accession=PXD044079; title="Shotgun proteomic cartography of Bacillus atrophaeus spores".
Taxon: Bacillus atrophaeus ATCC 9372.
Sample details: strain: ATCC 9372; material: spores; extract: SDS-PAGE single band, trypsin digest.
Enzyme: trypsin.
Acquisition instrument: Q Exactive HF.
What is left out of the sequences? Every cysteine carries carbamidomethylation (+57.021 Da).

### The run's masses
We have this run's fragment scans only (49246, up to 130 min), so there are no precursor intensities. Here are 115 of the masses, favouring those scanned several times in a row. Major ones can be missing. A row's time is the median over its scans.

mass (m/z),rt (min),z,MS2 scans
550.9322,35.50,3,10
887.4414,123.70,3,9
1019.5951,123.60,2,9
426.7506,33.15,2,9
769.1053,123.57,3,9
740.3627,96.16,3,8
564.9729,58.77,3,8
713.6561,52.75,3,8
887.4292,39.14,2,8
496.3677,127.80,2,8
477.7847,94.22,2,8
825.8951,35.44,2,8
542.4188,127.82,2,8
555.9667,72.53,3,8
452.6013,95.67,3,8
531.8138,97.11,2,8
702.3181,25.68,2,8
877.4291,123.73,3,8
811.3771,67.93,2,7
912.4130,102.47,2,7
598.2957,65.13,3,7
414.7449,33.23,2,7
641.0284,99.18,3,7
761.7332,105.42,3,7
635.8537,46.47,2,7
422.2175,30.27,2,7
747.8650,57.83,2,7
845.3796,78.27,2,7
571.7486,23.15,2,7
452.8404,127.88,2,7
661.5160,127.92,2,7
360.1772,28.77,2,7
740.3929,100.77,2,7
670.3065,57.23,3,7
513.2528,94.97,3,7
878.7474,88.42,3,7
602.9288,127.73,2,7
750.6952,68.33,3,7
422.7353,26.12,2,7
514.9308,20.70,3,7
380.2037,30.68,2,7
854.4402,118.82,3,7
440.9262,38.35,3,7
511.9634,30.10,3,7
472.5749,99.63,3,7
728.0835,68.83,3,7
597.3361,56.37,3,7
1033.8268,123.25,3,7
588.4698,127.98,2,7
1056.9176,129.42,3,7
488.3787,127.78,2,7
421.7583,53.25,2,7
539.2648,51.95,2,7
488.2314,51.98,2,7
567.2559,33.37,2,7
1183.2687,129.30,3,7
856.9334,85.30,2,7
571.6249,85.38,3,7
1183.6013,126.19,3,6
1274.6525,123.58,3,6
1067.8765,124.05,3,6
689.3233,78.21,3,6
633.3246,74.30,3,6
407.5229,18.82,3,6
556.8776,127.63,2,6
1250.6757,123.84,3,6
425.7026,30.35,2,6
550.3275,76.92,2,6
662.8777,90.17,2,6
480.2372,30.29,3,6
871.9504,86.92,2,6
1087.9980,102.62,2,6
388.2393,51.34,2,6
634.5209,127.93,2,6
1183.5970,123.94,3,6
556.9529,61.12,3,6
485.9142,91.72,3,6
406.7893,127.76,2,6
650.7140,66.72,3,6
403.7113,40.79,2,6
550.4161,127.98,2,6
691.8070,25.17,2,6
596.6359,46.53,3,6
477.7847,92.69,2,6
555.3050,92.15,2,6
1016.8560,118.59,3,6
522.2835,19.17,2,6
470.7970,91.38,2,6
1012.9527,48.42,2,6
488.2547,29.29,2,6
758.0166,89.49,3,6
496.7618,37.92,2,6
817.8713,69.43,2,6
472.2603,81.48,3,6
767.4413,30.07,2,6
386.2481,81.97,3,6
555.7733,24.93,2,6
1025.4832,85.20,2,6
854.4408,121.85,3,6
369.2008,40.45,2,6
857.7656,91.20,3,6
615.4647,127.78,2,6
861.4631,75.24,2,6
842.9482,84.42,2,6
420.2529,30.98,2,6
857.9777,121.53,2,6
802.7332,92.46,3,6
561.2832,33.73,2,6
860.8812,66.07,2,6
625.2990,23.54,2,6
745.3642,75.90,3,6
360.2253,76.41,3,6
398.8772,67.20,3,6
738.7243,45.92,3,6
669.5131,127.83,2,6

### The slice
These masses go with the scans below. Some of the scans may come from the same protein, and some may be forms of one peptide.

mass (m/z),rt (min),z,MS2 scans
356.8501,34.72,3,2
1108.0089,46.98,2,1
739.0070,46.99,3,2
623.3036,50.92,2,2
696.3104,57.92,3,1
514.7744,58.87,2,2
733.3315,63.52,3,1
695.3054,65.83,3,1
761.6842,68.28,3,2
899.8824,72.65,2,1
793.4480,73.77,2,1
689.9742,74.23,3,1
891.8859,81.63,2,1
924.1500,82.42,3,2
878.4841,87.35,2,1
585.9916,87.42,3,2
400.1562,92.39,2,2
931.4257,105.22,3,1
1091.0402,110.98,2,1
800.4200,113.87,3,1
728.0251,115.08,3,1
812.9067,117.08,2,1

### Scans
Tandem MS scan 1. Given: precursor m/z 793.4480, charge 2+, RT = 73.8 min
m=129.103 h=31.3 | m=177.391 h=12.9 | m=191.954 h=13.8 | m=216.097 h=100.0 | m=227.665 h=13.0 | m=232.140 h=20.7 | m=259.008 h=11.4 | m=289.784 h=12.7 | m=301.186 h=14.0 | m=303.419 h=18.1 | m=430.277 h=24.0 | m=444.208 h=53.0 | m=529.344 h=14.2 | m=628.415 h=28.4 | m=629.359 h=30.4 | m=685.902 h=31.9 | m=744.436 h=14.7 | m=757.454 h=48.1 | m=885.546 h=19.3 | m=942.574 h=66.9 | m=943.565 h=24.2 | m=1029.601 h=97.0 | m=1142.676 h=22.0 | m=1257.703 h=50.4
Interpreted peaks: 216.10 = b2, 1029.60 = y10, 942.57 = y9, 444.21 = b4, 1257.70 = y12, 757.45 = y7, 685.90 = y13++, 629.36 = y12++, 628.42 = y6, 430.28 = y4, 1142.68 = y11, 232.14 = y2, 885.55 = y8, 529.34 = y5, 301.19 = a3
Top candidate: TNIDLSGKEVVVVGR
How sure: 99%
Other possibilities: n/a
From: Bifunctional protein FolD (folD, A0ABN3ZBN6)

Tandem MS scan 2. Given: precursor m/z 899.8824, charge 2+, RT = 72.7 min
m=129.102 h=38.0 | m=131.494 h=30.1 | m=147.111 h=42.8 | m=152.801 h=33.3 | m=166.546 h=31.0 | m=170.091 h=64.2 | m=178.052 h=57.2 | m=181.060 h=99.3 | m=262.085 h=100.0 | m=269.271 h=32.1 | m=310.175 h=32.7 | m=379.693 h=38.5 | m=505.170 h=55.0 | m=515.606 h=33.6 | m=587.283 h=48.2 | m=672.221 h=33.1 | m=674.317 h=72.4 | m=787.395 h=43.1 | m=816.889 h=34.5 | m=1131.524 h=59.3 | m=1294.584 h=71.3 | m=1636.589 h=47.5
Interpreted peaks: 262.09 = b2, 674.32 = y5, 1294.58 = y10, 1131.52 = y9, 505.17 = b4, 587.28 = y4, 787.40 = y6, 147.11 = y1, 129.10 = y1-H2O, 310.18 = y2
Top candidate: NM[Oxidation]NEYDQTISNYYK
How sure: 99%
Other possibilities: n/a
From: NfrA (BATR1942_16965, A0ABM5M2L0)

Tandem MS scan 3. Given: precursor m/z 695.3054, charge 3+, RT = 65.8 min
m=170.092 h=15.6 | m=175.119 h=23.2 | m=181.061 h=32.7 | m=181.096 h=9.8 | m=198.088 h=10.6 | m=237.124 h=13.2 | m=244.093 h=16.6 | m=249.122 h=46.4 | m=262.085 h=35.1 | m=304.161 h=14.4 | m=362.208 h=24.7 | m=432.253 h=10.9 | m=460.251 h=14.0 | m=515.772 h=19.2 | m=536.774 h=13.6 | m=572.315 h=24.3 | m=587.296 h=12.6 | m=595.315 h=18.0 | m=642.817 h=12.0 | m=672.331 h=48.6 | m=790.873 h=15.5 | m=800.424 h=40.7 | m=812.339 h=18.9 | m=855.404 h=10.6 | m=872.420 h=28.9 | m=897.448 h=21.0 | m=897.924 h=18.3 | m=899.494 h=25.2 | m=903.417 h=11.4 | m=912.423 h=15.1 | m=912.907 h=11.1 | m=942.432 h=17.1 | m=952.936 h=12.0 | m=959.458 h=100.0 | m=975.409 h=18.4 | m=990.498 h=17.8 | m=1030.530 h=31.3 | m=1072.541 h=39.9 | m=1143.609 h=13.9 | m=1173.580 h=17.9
Relative to scan 2, this peptide measures about 285.14 Da heavier. Shared peaks include that scan's b2. Moved by the same mass: scan 2's y1 to 432.25 (y3 here), y2 to 595.32 (y4 here), y4 to 872.42 (y6 here), y5 to 959.46 (y7 here), y6 to 1072.54 (y8 here).
Interpreted peaks: 959.46 = y7, 1072.54 = y8, 262.09 = b2, 872.42 = y6, 175.12 = y1, 595.32 = y4, 1173.58 = y9, 942.43 = y7-NH3, 244.09 = int NE, 304.16 = y2, 536.77 = y8++, 587.30 = y9++, 642.82 = y10-NH3++, 432.25 = y3, 198.09 = b2-CH4SO, 855.40 = y6-NH3
Top candidate: NM[Oxidation]NEYDQTISNYYKER
How sure: 99%
Other possibilities: n/a
From: NfrA (BATR1942_16965, A0ABM5M2L0)

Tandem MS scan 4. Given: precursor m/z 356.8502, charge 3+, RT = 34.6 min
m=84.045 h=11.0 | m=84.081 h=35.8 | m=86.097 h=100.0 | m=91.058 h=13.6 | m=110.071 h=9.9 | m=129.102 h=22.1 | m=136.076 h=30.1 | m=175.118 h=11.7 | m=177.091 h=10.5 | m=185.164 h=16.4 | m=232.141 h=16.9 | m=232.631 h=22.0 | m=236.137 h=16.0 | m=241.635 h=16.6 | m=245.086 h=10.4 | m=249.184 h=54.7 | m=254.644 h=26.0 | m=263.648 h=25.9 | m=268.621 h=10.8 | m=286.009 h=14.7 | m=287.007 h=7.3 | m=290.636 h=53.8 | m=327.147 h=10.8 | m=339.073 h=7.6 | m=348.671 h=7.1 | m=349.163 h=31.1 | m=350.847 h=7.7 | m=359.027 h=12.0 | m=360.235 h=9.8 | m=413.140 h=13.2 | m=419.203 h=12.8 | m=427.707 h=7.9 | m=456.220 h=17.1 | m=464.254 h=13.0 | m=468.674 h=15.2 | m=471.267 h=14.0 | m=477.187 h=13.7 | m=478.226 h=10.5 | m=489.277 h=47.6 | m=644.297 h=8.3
Interpreted peaks: nothing assigned
Top candidate: unidentified

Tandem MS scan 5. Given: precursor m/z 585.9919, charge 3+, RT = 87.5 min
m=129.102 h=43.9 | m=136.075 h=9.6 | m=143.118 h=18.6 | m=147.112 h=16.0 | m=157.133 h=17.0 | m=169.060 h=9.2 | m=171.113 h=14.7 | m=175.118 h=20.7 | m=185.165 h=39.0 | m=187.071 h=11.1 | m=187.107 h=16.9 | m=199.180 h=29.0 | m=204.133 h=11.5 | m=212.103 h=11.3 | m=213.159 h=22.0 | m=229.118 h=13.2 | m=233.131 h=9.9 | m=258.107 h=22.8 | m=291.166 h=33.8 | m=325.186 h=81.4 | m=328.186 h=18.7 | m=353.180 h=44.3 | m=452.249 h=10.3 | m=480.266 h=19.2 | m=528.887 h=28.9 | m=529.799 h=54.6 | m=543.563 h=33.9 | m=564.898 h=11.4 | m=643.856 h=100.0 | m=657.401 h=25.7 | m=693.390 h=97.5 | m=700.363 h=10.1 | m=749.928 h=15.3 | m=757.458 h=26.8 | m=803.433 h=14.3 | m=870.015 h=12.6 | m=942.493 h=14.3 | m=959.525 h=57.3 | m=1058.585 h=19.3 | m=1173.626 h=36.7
Interpreted peaks: 643.86 = y12++, 693.39 = y13++, 959.53 = y9, 529.80 = y10++, 353.18 = b4-H2O, 129.10 = y1-H2O, 185.17 = int IV-CO, 1173.63 = y11, 291.17 = y3, 258.11 = b3, 213.16 = int IV, 1058.59 = y10, 480.27 = y9++, 328.19 = int VID, 187.11 = y2-NH3, 147.11 = y1, 749.93 = y14++, 803.43 = y7, 942.49 = y9-NH3, 229.12 = int ID, 204.13 = y2, 187.07 = b2, 452.25 = b5-H2O, 169.06 = b2-H2O
Top candidate: EGAIVIDVGVNRLESGK
How sure: 99%
Other possibilities: n/a
From: Bifunctional protein FolD (folD, A0ABN3ZBN6)

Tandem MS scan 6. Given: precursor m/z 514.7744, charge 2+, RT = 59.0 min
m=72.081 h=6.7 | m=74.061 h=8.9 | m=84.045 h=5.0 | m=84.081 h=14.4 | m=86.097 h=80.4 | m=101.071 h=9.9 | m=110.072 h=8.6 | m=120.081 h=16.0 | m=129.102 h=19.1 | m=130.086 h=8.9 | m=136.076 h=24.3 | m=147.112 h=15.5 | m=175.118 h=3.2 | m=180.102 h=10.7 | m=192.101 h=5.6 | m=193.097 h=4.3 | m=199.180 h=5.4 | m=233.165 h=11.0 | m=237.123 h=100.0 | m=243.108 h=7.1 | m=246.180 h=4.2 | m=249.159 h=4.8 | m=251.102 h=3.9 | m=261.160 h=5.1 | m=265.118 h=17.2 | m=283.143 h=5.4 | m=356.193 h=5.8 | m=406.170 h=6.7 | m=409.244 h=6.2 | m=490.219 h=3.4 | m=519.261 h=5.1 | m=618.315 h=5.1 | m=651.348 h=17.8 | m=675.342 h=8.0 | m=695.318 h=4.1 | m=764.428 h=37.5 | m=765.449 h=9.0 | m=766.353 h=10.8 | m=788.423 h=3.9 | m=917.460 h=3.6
Interpreted peaks: 237.12 = a2, 86.10 = imm L/I, 764.43 = y6, 136.08 = imm Y, 129.10 = y1-H2O, 651.35 = y5, 265.12 = b2, 147.11 = y1, 84.08 = imm K-NH3, 101.07 = imm Q, 74.06 = a1, 130.09 = y1-NH3, 243.11 = int NQ, 406.17 = int NQY, 72.08 = imm V, 409.24 = y3, 356.19 = int LNQ, 84.05 = imm Q-NH3, 246.18 = y2
Top candidate: TYLNQYVK
How sure: 99%
Other possibilities: n/a
From: NfrA (BATR1942_16965, A0ABM5M2L0)

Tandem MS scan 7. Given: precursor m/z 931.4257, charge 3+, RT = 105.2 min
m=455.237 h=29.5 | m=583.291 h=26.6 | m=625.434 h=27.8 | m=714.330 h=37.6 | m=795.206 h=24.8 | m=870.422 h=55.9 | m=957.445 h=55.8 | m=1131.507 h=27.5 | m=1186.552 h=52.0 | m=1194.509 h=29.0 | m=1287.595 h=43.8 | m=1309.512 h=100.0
Interpreted peaks: 1309.51 = b12, 870.42 = y8, 957.45 = y9, 1186.55 = y12, 1287.60 = y13, 714.33 = y6, 1194.51 = b11, 583.29 = y5
Top candidate: HFSSPYSGTTEDPVTGTASGVMAAYMK
How sure: 90%
Other possibilities: n/a
From: Isomerase (BATR1942_01800, A0ABN3Z5X2)

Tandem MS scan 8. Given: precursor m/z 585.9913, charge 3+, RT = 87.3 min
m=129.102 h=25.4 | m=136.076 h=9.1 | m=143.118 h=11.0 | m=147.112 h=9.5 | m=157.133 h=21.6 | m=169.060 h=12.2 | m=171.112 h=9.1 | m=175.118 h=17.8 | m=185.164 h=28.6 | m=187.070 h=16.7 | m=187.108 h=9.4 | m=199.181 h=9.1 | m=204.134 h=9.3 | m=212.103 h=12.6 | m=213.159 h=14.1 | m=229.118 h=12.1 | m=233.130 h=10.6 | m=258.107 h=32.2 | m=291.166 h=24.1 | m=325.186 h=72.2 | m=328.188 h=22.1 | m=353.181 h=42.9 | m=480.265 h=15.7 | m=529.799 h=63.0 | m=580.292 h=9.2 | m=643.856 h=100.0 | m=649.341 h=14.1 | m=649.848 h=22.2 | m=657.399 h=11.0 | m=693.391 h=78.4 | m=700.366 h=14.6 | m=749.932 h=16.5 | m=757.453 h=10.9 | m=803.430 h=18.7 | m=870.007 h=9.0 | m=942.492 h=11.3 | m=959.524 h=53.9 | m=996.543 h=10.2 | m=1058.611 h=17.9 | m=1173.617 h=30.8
Same precursor as scan 5 and at about the same time. Shared peaks include that scan's y7, y9, y9++, y10++, y11, y12++, y13++ and y14++.
Interpreted peaks: 643.86 = y12++, 693.39 = y13++, 529.80 = y10++, 959.52 = y9, 353.18 = b4-H2O, 258.11 = b3, 1173.62 = y11, 185.16 = int IV-CO, 129.10 = y1-H2O, 291.17 = y3, 328.19 = int VID, 803.43 = y7, 187.07 = b2, 749.93 = y14++, 480.27 = y9++, 213.16 = int IV, 169.06 = b2-H2O, 229.12 = int ID, 942.49 = y9-NH3, 147.11 = y1, 187.11 = y2-NH3, 204.13 = y2
Top candidate: EGAIVIDVGVNRLESGK
How sure: 99%
Other possibilities: n/a
From: Bifunctional protein FolD (folD, A0ABN3ZBN6)

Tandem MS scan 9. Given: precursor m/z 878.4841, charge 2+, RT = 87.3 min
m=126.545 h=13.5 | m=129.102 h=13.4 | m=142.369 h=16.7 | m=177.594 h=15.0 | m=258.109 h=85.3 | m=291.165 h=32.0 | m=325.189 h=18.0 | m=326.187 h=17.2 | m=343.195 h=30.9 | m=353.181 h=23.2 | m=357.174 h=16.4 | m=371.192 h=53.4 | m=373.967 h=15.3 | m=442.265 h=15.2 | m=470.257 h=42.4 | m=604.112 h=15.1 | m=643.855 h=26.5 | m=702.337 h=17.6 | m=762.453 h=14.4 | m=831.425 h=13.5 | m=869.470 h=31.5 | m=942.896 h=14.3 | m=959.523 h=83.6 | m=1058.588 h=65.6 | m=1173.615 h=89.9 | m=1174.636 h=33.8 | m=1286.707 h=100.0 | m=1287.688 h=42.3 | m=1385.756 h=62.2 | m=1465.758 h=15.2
Same neutral mass as scan 5, at another charge and at about the same time. Recurring here: that scan's b3, y3, y9, y10, y11 and y12++.
Interpreted peaks: 1286.71 = y12, 1173.62 = y11, 258.11 = b3, 959.52 = y9, 1058.59 = y10, 1385.76 = y13, 371.19 = b4, 470.26 = b5, 291.17 = y3, 869.47 = precursor-H2O++, 343.20 = a4, 643.86 = y12++, 353.18 = b4-H2O, 442.27 = a5, 129.10 = y1-H2O
Top candidate: EGAIVIDVGVNRLESGK
How sure: 90%
Other possibilities: n/a
From: Bifunctional protein FolD (folD, A0ABN3ZBN6)

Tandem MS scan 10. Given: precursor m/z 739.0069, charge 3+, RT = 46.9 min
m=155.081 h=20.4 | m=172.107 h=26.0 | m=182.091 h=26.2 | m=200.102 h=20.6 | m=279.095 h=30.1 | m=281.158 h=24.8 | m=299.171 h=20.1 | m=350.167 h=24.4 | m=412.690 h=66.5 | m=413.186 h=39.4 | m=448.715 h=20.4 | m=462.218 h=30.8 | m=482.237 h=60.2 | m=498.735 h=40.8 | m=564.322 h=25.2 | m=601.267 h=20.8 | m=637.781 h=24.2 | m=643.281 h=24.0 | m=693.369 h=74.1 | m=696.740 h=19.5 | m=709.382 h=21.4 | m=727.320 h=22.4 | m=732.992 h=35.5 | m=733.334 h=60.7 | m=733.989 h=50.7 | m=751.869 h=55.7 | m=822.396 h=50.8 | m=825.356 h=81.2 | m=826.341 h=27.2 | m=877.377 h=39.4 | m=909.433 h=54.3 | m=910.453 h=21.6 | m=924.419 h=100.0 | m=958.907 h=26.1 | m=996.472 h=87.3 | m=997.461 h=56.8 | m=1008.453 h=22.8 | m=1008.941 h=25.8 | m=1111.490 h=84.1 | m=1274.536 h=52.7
Interpreted peaks: 924.42 = b8-NH3, 996.47 = y8, 1111.49 = y9, 825.36 = b7-NH3, 693.37 = y5, 412.69 = b7-H2O++, 733.33 = precursor-NH3+++, 909.43 = y7, 1274.54 = y10, 822.40 = y6, 498.74 = y8++, 877.38 = y14++, 413.19 = b7-NH3++, 732.99 = precursor-H2O+++, 462.22 = b8-H2O++, 279.10 = int YD, 826.34 = b14++, 182.09 = b2-H2O, 958.91 = y15++, 172.11 = a2, 564.32 = y4, 281.16 = b3-H2O, 637.78 = y10++, 1008.45 = y16++, 601.27 = b10-H2O++, 200.10 = b2, 299.17 = b3
Top candidate: QAVYHENVYDSSEENFRK
How sure: 99%
Other possibilities: n/a
From: NfrA (BATR1942_16965, A0ABM5M2L0)

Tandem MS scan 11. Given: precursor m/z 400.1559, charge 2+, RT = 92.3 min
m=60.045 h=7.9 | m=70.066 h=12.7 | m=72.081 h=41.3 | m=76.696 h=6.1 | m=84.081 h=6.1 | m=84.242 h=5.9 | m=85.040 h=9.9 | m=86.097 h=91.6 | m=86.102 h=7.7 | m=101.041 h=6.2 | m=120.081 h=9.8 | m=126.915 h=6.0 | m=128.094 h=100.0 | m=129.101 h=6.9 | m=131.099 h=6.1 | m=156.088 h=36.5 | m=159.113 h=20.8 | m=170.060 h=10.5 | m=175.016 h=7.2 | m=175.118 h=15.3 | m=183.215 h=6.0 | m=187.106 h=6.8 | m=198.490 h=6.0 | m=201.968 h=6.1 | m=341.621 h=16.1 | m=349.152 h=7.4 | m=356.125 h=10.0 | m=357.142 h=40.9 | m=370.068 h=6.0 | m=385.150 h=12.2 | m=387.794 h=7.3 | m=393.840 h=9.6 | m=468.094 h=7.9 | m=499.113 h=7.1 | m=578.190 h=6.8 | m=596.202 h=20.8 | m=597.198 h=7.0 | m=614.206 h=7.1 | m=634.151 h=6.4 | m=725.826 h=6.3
Interpreted peaks: nothing assigned
Top candidate: no peptide assigned

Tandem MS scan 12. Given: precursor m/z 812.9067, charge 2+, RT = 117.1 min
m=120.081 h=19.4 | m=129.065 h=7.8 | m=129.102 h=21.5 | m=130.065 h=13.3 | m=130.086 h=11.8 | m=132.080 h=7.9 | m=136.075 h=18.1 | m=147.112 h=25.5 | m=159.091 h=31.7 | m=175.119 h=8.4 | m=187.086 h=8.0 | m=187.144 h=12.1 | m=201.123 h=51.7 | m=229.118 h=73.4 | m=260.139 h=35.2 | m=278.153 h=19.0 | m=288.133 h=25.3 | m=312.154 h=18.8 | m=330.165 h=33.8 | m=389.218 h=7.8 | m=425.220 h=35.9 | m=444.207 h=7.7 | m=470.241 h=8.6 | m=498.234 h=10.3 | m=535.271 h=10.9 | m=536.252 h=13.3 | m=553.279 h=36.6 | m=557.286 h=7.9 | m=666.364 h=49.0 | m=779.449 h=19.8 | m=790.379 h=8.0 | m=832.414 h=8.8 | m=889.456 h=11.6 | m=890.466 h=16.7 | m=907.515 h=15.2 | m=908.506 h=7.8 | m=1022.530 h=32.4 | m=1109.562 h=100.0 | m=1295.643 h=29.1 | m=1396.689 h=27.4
Interpreted peaks: 1109.56 = y9, 229.12 = b2, 201.12 = a2, 666.36 = y5, 553.28 = y4, 425.22 = y3, 260.14 = int TW-CO, 330.17 = b3, 1022.53 = y8, 159.09 = imm W, 1295.64 = y10, 1396.69 = y11, 147.11 = y1, 288.13 = int TW, 129.10 = y1-H2O, 779.45 = y6, 120.08 = imm F, 278.15 = y2, 312.15 = b3-H2O, 536.25 = y4-NH3, 130.09 = y1-NH3, 535.27 = y4-H2O, 498.23 = b4-H2O, 389.22 = int LQF, 444.21 = int SDQI
Top candidate: VETWSDQILQFMK
How sure: 99%
Other possibilities: n/a
From: NfrA (BATR1942_16965, A0ABM5M2L0)

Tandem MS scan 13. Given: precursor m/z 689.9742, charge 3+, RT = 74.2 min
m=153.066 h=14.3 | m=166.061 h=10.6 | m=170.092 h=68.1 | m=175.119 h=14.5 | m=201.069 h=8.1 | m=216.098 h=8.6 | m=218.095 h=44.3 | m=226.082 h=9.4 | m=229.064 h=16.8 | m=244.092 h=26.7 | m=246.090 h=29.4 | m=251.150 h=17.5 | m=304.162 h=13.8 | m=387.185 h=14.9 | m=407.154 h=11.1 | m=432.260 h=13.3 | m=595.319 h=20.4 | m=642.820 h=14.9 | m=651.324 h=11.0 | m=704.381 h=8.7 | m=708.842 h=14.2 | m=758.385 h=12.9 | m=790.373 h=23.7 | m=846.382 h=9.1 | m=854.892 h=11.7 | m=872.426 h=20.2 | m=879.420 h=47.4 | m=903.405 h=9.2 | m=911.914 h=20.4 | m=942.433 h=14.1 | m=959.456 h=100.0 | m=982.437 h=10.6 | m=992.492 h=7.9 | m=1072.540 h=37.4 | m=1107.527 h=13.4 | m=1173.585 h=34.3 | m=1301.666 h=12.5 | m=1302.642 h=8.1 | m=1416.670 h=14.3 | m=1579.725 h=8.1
Against scan 3, the neutral mass is about 15.99 Da lighter. Recurring here: scan 3's y1, y2, y3, y4, y6, y7, y8 and y9. Moved by the same mass: scan 3's b2 to 246.09.
Interpreted peaks: 959.46 = y7, 218.10 = a2, 1072.54 = y8, 1173.59 = y9, 246.09 = b2, 244.09 = int NE, 790.37 = y12++, 595.32 = y4, 911.91 = y14++, 872.43 = y6, 229.06 = b2-NH3, 642.82 = y10-NH3++, 175.12 = y1, 1416.67 = y11, 708.84 = y11++, 942.43 = y7-NH3, 304.16 = y2, 432.26 = y3, 758.39 = y5, 854.89 = y13++, 407.15 = int NEY, 651.32 = y10++, 226.08 = int NE-H2O, 903.41 = y14-NH3++, 846.38 = y13-NH3++, 216.10 = int NE-CO, 1579.73 = y12
Top candidate: NMNEYDQTISNYYKER
How sure: 99%
Other possibilities: n/a
From: NfrA (BATR1942_16965, A0ABM5M2L0)

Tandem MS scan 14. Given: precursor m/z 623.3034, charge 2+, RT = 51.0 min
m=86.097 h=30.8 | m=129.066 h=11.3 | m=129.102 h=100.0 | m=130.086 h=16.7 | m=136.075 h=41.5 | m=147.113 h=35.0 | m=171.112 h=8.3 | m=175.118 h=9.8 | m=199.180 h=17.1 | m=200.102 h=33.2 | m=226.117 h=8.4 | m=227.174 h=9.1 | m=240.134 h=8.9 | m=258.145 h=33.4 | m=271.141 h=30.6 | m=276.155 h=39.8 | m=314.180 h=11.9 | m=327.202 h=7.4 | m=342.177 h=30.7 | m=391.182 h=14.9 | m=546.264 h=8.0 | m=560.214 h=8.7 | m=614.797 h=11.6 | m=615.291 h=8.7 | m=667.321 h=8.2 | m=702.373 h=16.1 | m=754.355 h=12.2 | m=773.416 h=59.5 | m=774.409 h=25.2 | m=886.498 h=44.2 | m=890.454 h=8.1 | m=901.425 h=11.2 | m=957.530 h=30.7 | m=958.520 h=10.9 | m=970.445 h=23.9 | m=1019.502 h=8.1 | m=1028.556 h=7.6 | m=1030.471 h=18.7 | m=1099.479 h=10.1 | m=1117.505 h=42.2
Interpreted peaks: 129.10 = y1-H2O, 1117.51 = y9, 136.08 = imm Y, 276.16 = y2, 147.11 = y1, 258.15 = y2-H2O, 86.10 = imm L/I, 970.45 = b8, 1030.47 = y8, 130.09 = y1-NH3, 391.18 = y3, 754.36 = y6, 614.80 = precursor-NH3++, 901.43 = y7, 1099.48 = b9, 667.32 = y5
Top candidate: KSEFSLYDEK
How sure: 99%
Other possibilities: n/a
From: Argininosuccinate synthase (argG, A0ABM5LZZ9)

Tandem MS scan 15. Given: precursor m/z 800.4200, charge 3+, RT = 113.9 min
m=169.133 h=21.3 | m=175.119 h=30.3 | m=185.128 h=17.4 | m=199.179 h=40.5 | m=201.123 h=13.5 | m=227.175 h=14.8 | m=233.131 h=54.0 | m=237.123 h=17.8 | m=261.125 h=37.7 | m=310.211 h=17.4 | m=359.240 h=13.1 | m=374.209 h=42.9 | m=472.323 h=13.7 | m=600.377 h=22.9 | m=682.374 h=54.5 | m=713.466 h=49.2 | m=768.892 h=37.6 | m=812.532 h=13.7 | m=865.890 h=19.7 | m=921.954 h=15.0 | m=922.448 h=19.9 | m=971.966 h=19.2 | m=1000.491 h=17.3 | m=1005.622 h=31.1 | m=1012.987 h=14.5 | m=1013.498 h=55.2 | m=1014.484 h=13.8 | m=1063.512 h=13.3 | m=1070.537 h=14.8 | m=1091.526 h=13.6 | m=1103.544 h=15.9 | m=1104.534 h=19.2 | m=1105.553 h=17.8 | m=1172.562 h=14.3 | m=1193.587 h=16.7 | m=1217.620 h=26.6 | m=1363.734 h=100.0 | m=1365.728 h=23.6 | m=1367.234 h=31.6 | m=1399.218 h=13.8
Interpreted peaks: 1363.73 = y12, 682.37 = y12++, 233.13 = a2, 374.21 = b3, 261.13 = b2, 1005.62 = y9, 310.21 = b3-CH4SO, 1070.54 = b19++
Top candidate: M[Oxidation]LLGEDTFLPCTPHGIVELLK
How sure: 90%
Other possibilities: n/a
From: Bifunctional protein FolD (folD, A0ABN3ZBN6)

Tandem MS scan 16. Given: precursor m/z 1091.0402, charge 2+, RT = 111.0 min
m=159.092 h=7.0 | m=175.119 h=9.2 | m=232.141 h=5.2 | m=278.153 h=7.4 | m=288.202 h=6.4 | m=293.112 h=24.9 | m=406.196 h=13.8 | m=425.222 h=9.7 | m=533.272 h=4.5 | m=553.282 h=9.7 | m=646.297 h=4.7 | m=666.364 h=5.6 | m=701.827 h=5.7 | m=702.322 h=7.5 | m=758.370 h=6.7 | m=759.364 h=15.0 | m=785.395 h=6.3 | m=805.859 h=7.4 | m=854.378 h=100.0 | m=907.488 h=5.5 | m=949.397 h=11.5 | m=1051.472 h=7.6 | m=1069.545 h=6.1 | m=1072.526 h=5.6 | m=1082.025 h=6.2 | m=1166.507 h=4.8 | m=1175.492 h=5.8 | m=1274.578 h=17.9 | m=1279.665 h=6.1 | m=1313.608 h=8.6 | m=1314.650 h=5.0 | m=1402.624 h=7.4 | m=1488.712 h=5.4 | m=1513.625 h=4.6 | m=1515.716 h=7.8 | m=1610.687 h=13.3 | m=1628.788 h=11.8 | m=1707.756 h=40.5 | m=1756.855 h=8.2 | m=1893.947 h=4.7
Relative to scan 12, the neutral mass is about 556.27 Da heavier. Recurring here: that scan's y2, y3, y4 and y5. Shifted by that mass: scan 12's b2 to 785.40 (b7 here).
Interpreted peaks: 1274.58 = b11, 1628.79 = b14, 553.28 = y4, 425.22 = y3, 1756.86 = b15, 1515.72 = b13, 702.32 = b12++ M+1, 1402.62 = b12, 278.15 = y2, 159.09 = imm W, 758.37 = b13++, 785.40 = b7, 1082.03 = precursor-H2O++, 701.83 = b12++, 666.36 = y5, 1072.53 = b9
Top candidate: TNGQRVETWSDQILQFMK
How sure: 90%
Other possibilities: n/a
From: NfrA (BATR1942_16965, A0ABM5M2L0)

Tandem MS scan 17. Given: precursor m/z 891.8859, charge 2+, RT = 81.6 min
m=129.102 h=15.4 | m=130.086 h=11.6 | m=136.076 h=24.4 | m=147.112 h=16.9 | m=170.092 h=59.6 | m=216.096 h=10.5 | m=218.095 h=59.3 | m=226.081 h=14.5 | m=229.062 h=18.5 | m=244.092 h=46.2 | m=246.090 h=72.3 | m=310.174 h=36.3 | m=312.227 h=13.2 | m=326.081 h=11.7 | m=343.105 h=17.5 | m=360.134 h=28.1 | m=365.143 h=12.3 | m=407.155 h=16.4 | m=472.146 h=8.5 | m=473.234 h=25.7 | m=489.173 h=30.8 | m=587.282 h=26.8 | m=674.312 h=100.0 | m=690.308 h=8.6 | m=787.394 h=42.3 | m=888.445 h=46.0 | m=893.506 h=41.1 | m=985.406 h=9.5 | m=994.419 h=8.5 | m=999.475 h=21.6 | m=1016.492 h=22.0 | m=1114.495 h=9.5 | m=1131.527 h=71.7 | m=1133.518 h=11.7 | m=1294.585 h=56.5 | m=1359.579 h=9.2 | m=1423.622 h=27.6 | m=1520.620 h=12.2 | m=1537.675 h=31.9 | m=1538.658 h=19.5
Against scan 2, this peptide measures about 15.99 Da lighter. The peaks in common include scan 2's y1, y2, y4, y5, y6, y9 and y10. Shifted by that mass: that scan's b2 to 246.09, b4 to 489.17.
Interpreted peaks: 674.31 = y5, 246.09 = b2, 1131.53 = y9, 218.10 = a2, 1294.59 = y10, 244.09 = int NE, 888.45 = y7, 787.39 = y6, 310.17 = y2, 1537.68 = y12, 489.17 = b4, 360.13 = b3, 1423.62 = y11, 587.28 = y4, 473.23 = y3, 136.08 = imm Y, 1016.49 = y8, 999.48 = y8-NH3, 229.06 = b2-NH3, 343.11 = b3-NH3, 147.11 = y1, 407.16 = int NEY, 129.10 = y1-H2O, 226.08 = int NE-H2O, 365.14 = int SNY, 130.09 = y1-NH3, 216.10 = int NE-CO, 1114.50 = y9-NH3, 472.15 = b4-NH3
Top candidate: NMNEYDQTISNYYK
How sure: 99%
Other possibilities: n/a
From: NfrA (BATR1942_16965, A0ABM5M2L0)

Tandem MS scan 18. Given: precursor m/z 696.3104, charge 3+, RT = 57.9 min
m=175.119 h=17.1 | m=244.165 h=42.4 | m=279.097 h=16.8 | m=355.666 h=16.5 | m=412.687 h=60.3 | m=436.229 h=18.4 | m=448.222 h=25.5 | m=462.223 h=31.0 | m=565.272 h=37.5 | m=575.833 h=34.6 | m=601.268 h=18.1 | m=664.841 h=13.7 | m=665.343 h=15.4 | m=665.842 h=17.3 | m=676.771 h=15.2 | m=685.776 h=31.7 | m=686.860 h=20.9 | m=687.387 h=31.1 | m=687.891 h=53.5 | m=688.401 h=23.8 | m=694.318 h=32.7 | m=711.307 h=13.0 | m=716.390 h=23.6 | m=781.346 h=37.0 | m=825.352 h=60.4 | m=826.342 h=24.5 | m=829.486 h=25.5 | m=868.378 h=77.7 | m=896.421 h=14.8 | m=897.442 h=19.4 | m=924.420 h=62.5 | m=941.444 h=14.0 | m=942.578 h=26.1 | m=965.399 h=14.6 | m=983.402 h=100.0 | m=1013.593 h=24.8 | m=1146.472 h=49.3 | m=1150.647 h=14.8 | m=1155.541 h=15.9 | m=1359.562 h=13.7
Compared with scan 10, the neutral mass is about 128.09 Da lighter. Recurring here: that scan's b14++. Shifted by that mass: scan 10's y4 to 436.23 (y3 here), y5 to 565.27 (y4 here), y6 to 694.32 (y5 here), y7 to 781.35 (y6 here), y8 to 868.38 (y7 here).
Interpreted peaks: 983.40 = y8, 868.38 = y7, 924.42 = b8-NH3, 825.35 = b7-NH3, 412.69 = b7-H2O++, 1146.47 = y9, 565.27 = y4, 781.35 = y6, 694.32 = y5, 462.22 = b8-H2O++, 826.34 = b14++, 436.23 = y3, 601.27 = b10-H2O++, 175.12 = y1, 279.10 = int YD, 355.67 = b6-H2O++, 965.40 = y8-H2O, 941.44 = b8, 711.31 = b6-NH3
Top candidate: QAVYHENVYDSSEENFR
How sure: 99%
Other possibilities: n/a
From: NfrA (BATR1942_16965, A0ABM5M2L0)

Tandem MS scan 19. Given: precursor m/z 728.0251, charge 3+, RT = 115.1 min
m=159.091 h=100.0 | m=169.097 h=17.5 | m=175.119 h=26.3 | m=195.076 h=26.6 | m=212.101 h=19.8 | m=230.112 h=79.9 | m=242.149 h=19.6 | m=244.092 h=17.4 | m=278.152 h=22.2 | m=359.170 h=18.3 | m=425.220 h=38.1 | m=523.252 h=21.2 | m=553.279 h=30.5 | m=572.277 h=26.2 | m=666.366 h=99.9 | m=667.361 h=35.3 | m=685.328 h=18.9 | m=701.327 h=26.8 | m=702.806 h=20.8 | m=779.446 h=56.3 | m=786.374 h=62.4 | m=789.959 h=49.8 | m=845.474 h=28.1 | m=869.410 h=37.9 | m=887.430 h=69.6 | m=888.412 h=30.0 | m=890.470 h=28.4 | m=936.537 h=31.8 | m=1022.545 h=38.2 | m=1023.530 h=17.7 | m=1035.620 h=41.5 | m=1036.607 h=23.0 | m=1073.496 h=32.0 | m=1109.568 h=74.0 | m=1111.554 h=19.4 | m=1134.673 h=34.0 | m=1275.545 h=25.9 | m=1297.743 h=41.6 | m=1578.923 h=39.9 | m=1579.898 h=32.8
Against scan 16, the neutral mass is about 0.99 Da heavier. Shared peaks include that scan's y2, y3, y4 and y5. Moved by the same mass: scan 16's b7 to 786.37, b9 to 1073.50, b11 to 1275.55.
Interpreted peaks: 159.09 = imm W, 666.37 = y5, 1109.57 = y9, 887.43 = b8, 786.37 = b7, 779.45 = y6, 1022.55 = y8, 425.22 = y3, 869.41 = b8-H2O, 1073.50 = b9, 553.28 = y4, 890.47 = y7-NH3, 1275.55 = b11, 278.15 = y2, 242.15 = int QI, 244.09 = int DQ
Top candidate: TN[Deamidated]GQRVETWSDQILQFMK
How sure: 95%
Other possibilities: n/a
From: NfrA (BATR1942_16965, A0ABM5M2L0)

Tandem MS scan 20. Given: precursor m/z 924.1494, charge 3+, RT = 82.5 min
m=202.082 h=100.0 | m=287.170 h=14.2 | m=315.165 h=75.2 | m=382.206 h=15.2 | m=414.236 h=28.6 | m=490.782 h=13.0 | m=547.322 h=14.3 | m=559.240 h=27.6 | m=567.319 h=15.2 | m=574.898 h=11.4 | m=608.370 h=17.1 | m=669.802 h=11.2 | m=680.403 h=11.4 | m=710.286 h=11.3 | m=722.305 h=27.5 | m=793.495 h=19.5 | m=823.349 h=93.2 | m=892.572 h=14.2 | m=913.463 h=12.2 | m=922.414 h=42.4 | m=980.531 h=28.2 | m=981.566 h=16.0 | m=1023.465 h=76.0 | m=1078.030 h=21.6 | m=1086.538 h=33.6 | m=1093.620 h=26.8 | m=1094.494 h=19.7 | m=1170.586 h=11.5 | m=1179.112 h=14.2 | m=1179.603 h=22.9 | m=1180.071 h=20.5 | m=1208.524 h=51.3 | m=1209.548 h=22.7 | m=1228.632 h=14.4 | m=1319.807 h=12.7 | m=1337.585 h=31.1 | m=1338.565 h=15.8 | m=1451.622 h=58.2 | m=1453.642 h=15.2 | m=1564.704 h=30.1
Interpreted peaks: 202.08 = b2, 823.35 = y6, 1023.47 = y8, 315.17 = b3, 1451.62 = y12, 1208.52 = y10, 922.41 = y7, 1086.54 = y19++, 1337.59 = y11, 1564.70 = y13, 414.24 = b4, 559.24 = y4, 722.31 = y5, 1093.62 = b11, 1078.03 = y19-NH3++, 1094.49 = y9, 608.37 = int PVGQLL, 382.21 = int PVGQ, 1228.63 = y22++, 547.32 = b11++, 1179.11 = y21++, 287.17 = a3, 490.78 = b10++, 1319.81 = b13, 1170.59 = y21-NH3++
Top candidate: SNIVGKPVGQLLLNENATVTYCHSR
How sure: 99%
Other possibilities: n/a
From: Bifunctional protein FolD (folD, A0ABN3ZBN6)

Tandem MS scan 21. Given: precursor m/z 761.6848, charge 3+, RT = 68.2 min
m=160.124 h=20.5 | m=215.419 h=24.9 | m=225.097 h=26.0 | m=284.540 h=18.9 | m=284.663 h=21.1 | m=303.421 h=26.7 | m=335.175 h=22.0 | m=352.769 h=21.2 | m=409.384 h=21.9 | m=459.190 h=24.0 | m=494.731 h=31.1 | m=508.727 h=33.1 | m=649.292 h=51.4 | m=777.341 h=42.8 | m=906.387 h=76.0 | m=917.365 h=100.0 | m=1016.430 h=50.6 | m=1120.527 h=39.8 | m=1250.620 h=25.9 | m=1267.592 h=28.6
Interpreted peaks: 917.37 = b8, 906.39 = y8, 649.29 = y6, 1016.43 = b9, 777.34 = y7, 1120.53 = y10, 508.73 = b9++, 1267.59 = y11, 225.10 = int HS, 459.19 = b4, 335.18 = y3
Top candidate: TYGHSDQQVFTIEQGQEMGK
How sure: 90%
Other possibilities: n/a
From: Isomerase (BATR1942_01800, A0ABN3Z5X2)

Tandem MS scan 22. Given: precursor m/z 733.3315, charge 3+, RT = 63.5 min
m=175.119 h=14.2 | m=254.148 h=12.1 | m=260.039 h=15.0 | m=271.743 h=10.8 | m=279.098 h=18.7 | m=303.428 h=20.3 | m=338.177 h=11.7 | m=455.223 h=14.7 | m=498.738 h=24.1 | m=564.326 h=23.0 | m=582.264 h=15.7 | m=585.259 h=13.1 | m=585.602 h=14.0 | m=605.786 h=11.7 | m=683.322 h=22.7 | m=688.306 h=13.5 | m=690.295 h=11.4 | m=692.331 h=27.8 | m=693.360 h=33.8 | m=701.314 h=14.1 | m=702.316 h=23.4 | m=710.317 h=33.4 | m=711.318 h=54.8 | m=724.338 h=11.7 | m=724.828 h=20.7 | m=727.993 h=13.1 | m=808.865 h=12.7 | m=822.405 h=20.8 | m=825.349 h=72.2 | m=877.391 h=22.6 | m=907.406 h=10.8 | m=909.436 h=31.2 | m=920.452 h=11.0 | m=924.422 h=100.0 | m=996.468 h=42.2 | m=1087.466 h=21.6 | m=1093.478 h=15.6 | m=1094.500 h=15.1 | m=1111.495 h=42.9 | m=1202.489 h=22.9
Compared with scan 10, this peptide measures about 17.03 Da lighter. Shared peaks include that scan's y4, y5, y6, y7, y8, y8++, y9 and y14++.
Interpreted peaks: 924.42 = b8, 825.35 = b7, 711.32 = b6, 1111.50 = y9, 996.47 = y8, 693.36 = y5, 909.44 = y7, 498.74 = y8++, 564.33 = y4, 1202.49 = b10, 877.39 = y14++, 1087.47 = b9, 822.41 = y6, 279.10 = int YD, 582.26 = b5, 1093.48 = y9-H2O, 455.22 = y7++, 808.87 = y13++, 254.15 = a3, 338.18 = y5-H2O++, 907.41 = b8-NH3
Top candidate: [Gln->pyro-Glu]-QAVYHENVYDSSEENFRK
How sure: 99%
Other possibilities: n/a
From: NfrA (BATR1942_16965, A0ABM5M2L0)

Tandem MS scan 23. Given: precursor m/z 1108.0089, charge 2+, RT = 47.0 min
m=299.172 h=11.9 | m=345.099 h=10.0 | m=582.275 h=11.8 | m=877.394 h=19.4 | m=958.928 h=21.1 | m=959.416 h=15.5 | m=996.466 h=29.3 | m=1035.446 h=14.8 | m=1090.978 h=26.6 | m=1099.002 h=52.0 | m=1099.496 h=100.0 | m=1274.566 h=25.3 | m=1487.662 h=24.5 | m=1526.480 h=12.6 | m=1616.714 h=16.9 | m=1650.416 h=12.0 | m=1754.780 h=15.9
Same neutral mass as scan 10, at another charge and at about the same time. The peaks in common include that scan's b3, y8, y14++ and y15++.
Interpreted peaks: 1099.50 = precursor-NH3++, 1099.00 = precursor-H2O++, 996.47 = y8, 1274.57 = y10, 1487.66 = y12, 958.93 = y15++, 877.39 = y14++, 1616.71 = y13, 1035.45 = y17-NH3++, 299.17 = b3, 582.28 = b5-NH3
Top candidate: QAVYHENVYDSSEENFRK
How sure: 90%
Other possibilities: n/a
From: NfrA (BATR1942_16965, A0ABM5M2L0)

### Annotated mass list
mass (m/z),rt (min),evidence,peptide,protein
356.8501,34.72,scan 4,unknown,-
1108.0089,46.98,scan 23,QAVYHENVYDSSEENFRK,NfrA (A0ABM5M2L0)
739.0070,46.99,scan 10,QAVYHENVYDSSEENFRK,NfrA (A0ABM5M2L0)
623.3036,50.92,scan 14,KSEFSLYDEK,argG
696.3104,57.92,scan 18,QAVYHENVYDSSEENFR,NfrA (A0ABM5M2L0)
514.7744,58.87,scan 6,TYLNQYVK,NfrA (A0ABM5M2L0)
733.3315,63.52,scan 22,[Gln->pyro-Glu]-QAVYHENVYDSSEENFRK,NfrA (A0ABM5M2L0)
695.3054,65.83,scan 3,NM[Oxidation]NEYDQTISNYYKER,NfrA (A0ABM5M2L0)
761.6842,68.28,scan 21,TYGHSDQQVFTIEQGQEMGK,Isomerase (A0ABN3Z5X2)
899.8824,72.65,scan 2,NM[Oxidation]NEYDQTISNYYK,NfrA (A0ABM5M2L0)
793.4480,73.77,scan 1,TNIDLSGKEVVVVGR,folD
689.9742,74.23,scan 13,NMNEYDQTISNYYKER,NfrA (A0ABM5M2L0)
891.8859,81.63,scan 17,NMNEYDQTISNYYK,NfrA (A0ABM5M2L0)
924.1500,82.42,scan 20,SNIVGKPVGQLLLNENATVTYCHSR,folD
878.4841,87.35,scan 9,EGAIVIDVGVNRLESGK,folD
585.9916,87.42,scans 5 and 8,EGAIVIDVGVNRLESGK,folD
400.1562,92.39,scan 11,unknown,-
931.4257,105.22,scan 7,HFSSPYSGTTEDPVTGTASGVMAAYMK,Isomerase (A0ABN3Z5X2)
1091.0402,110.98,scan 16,TNGQRVETWSDQILQFMK,NfrA (A0ABM5M2L0)
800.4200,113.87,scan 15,M[Oxidation]LLGEDTFLPCTPHGIVELLK,folD
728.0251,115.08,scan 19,TN[Deamidated]GQRVETWSDQILQFMK,NfrA (A0ABM5M2L0)
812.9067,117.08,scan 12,VETWSDQILQFMK,NfrA (A0ABM5M2L0)

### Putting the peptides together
- Scans 1, 5, 8, 9, 15 and 20: 4 peptides of Bifunctional protein FolD (folD, A0ABN3ZBN6). These scans cover residues 130-150, 152-191 and 222-238 of its 283 residues.
- Scans 2, 3, 6, 10, 12, 13, 16, 17, 18, 19, 22 and 23: 7 peptides of NfrA (BATR1942_16965, A0ABM5M2L0). These scans cover residues 179-230 and 235-242 of its 249 residues.
- Scans 7 and 21: 2 peptides of Isomerase (BATR1942_01800, A0ABN3Z5X2). These scans cover residues 214-260 of its 293 residues.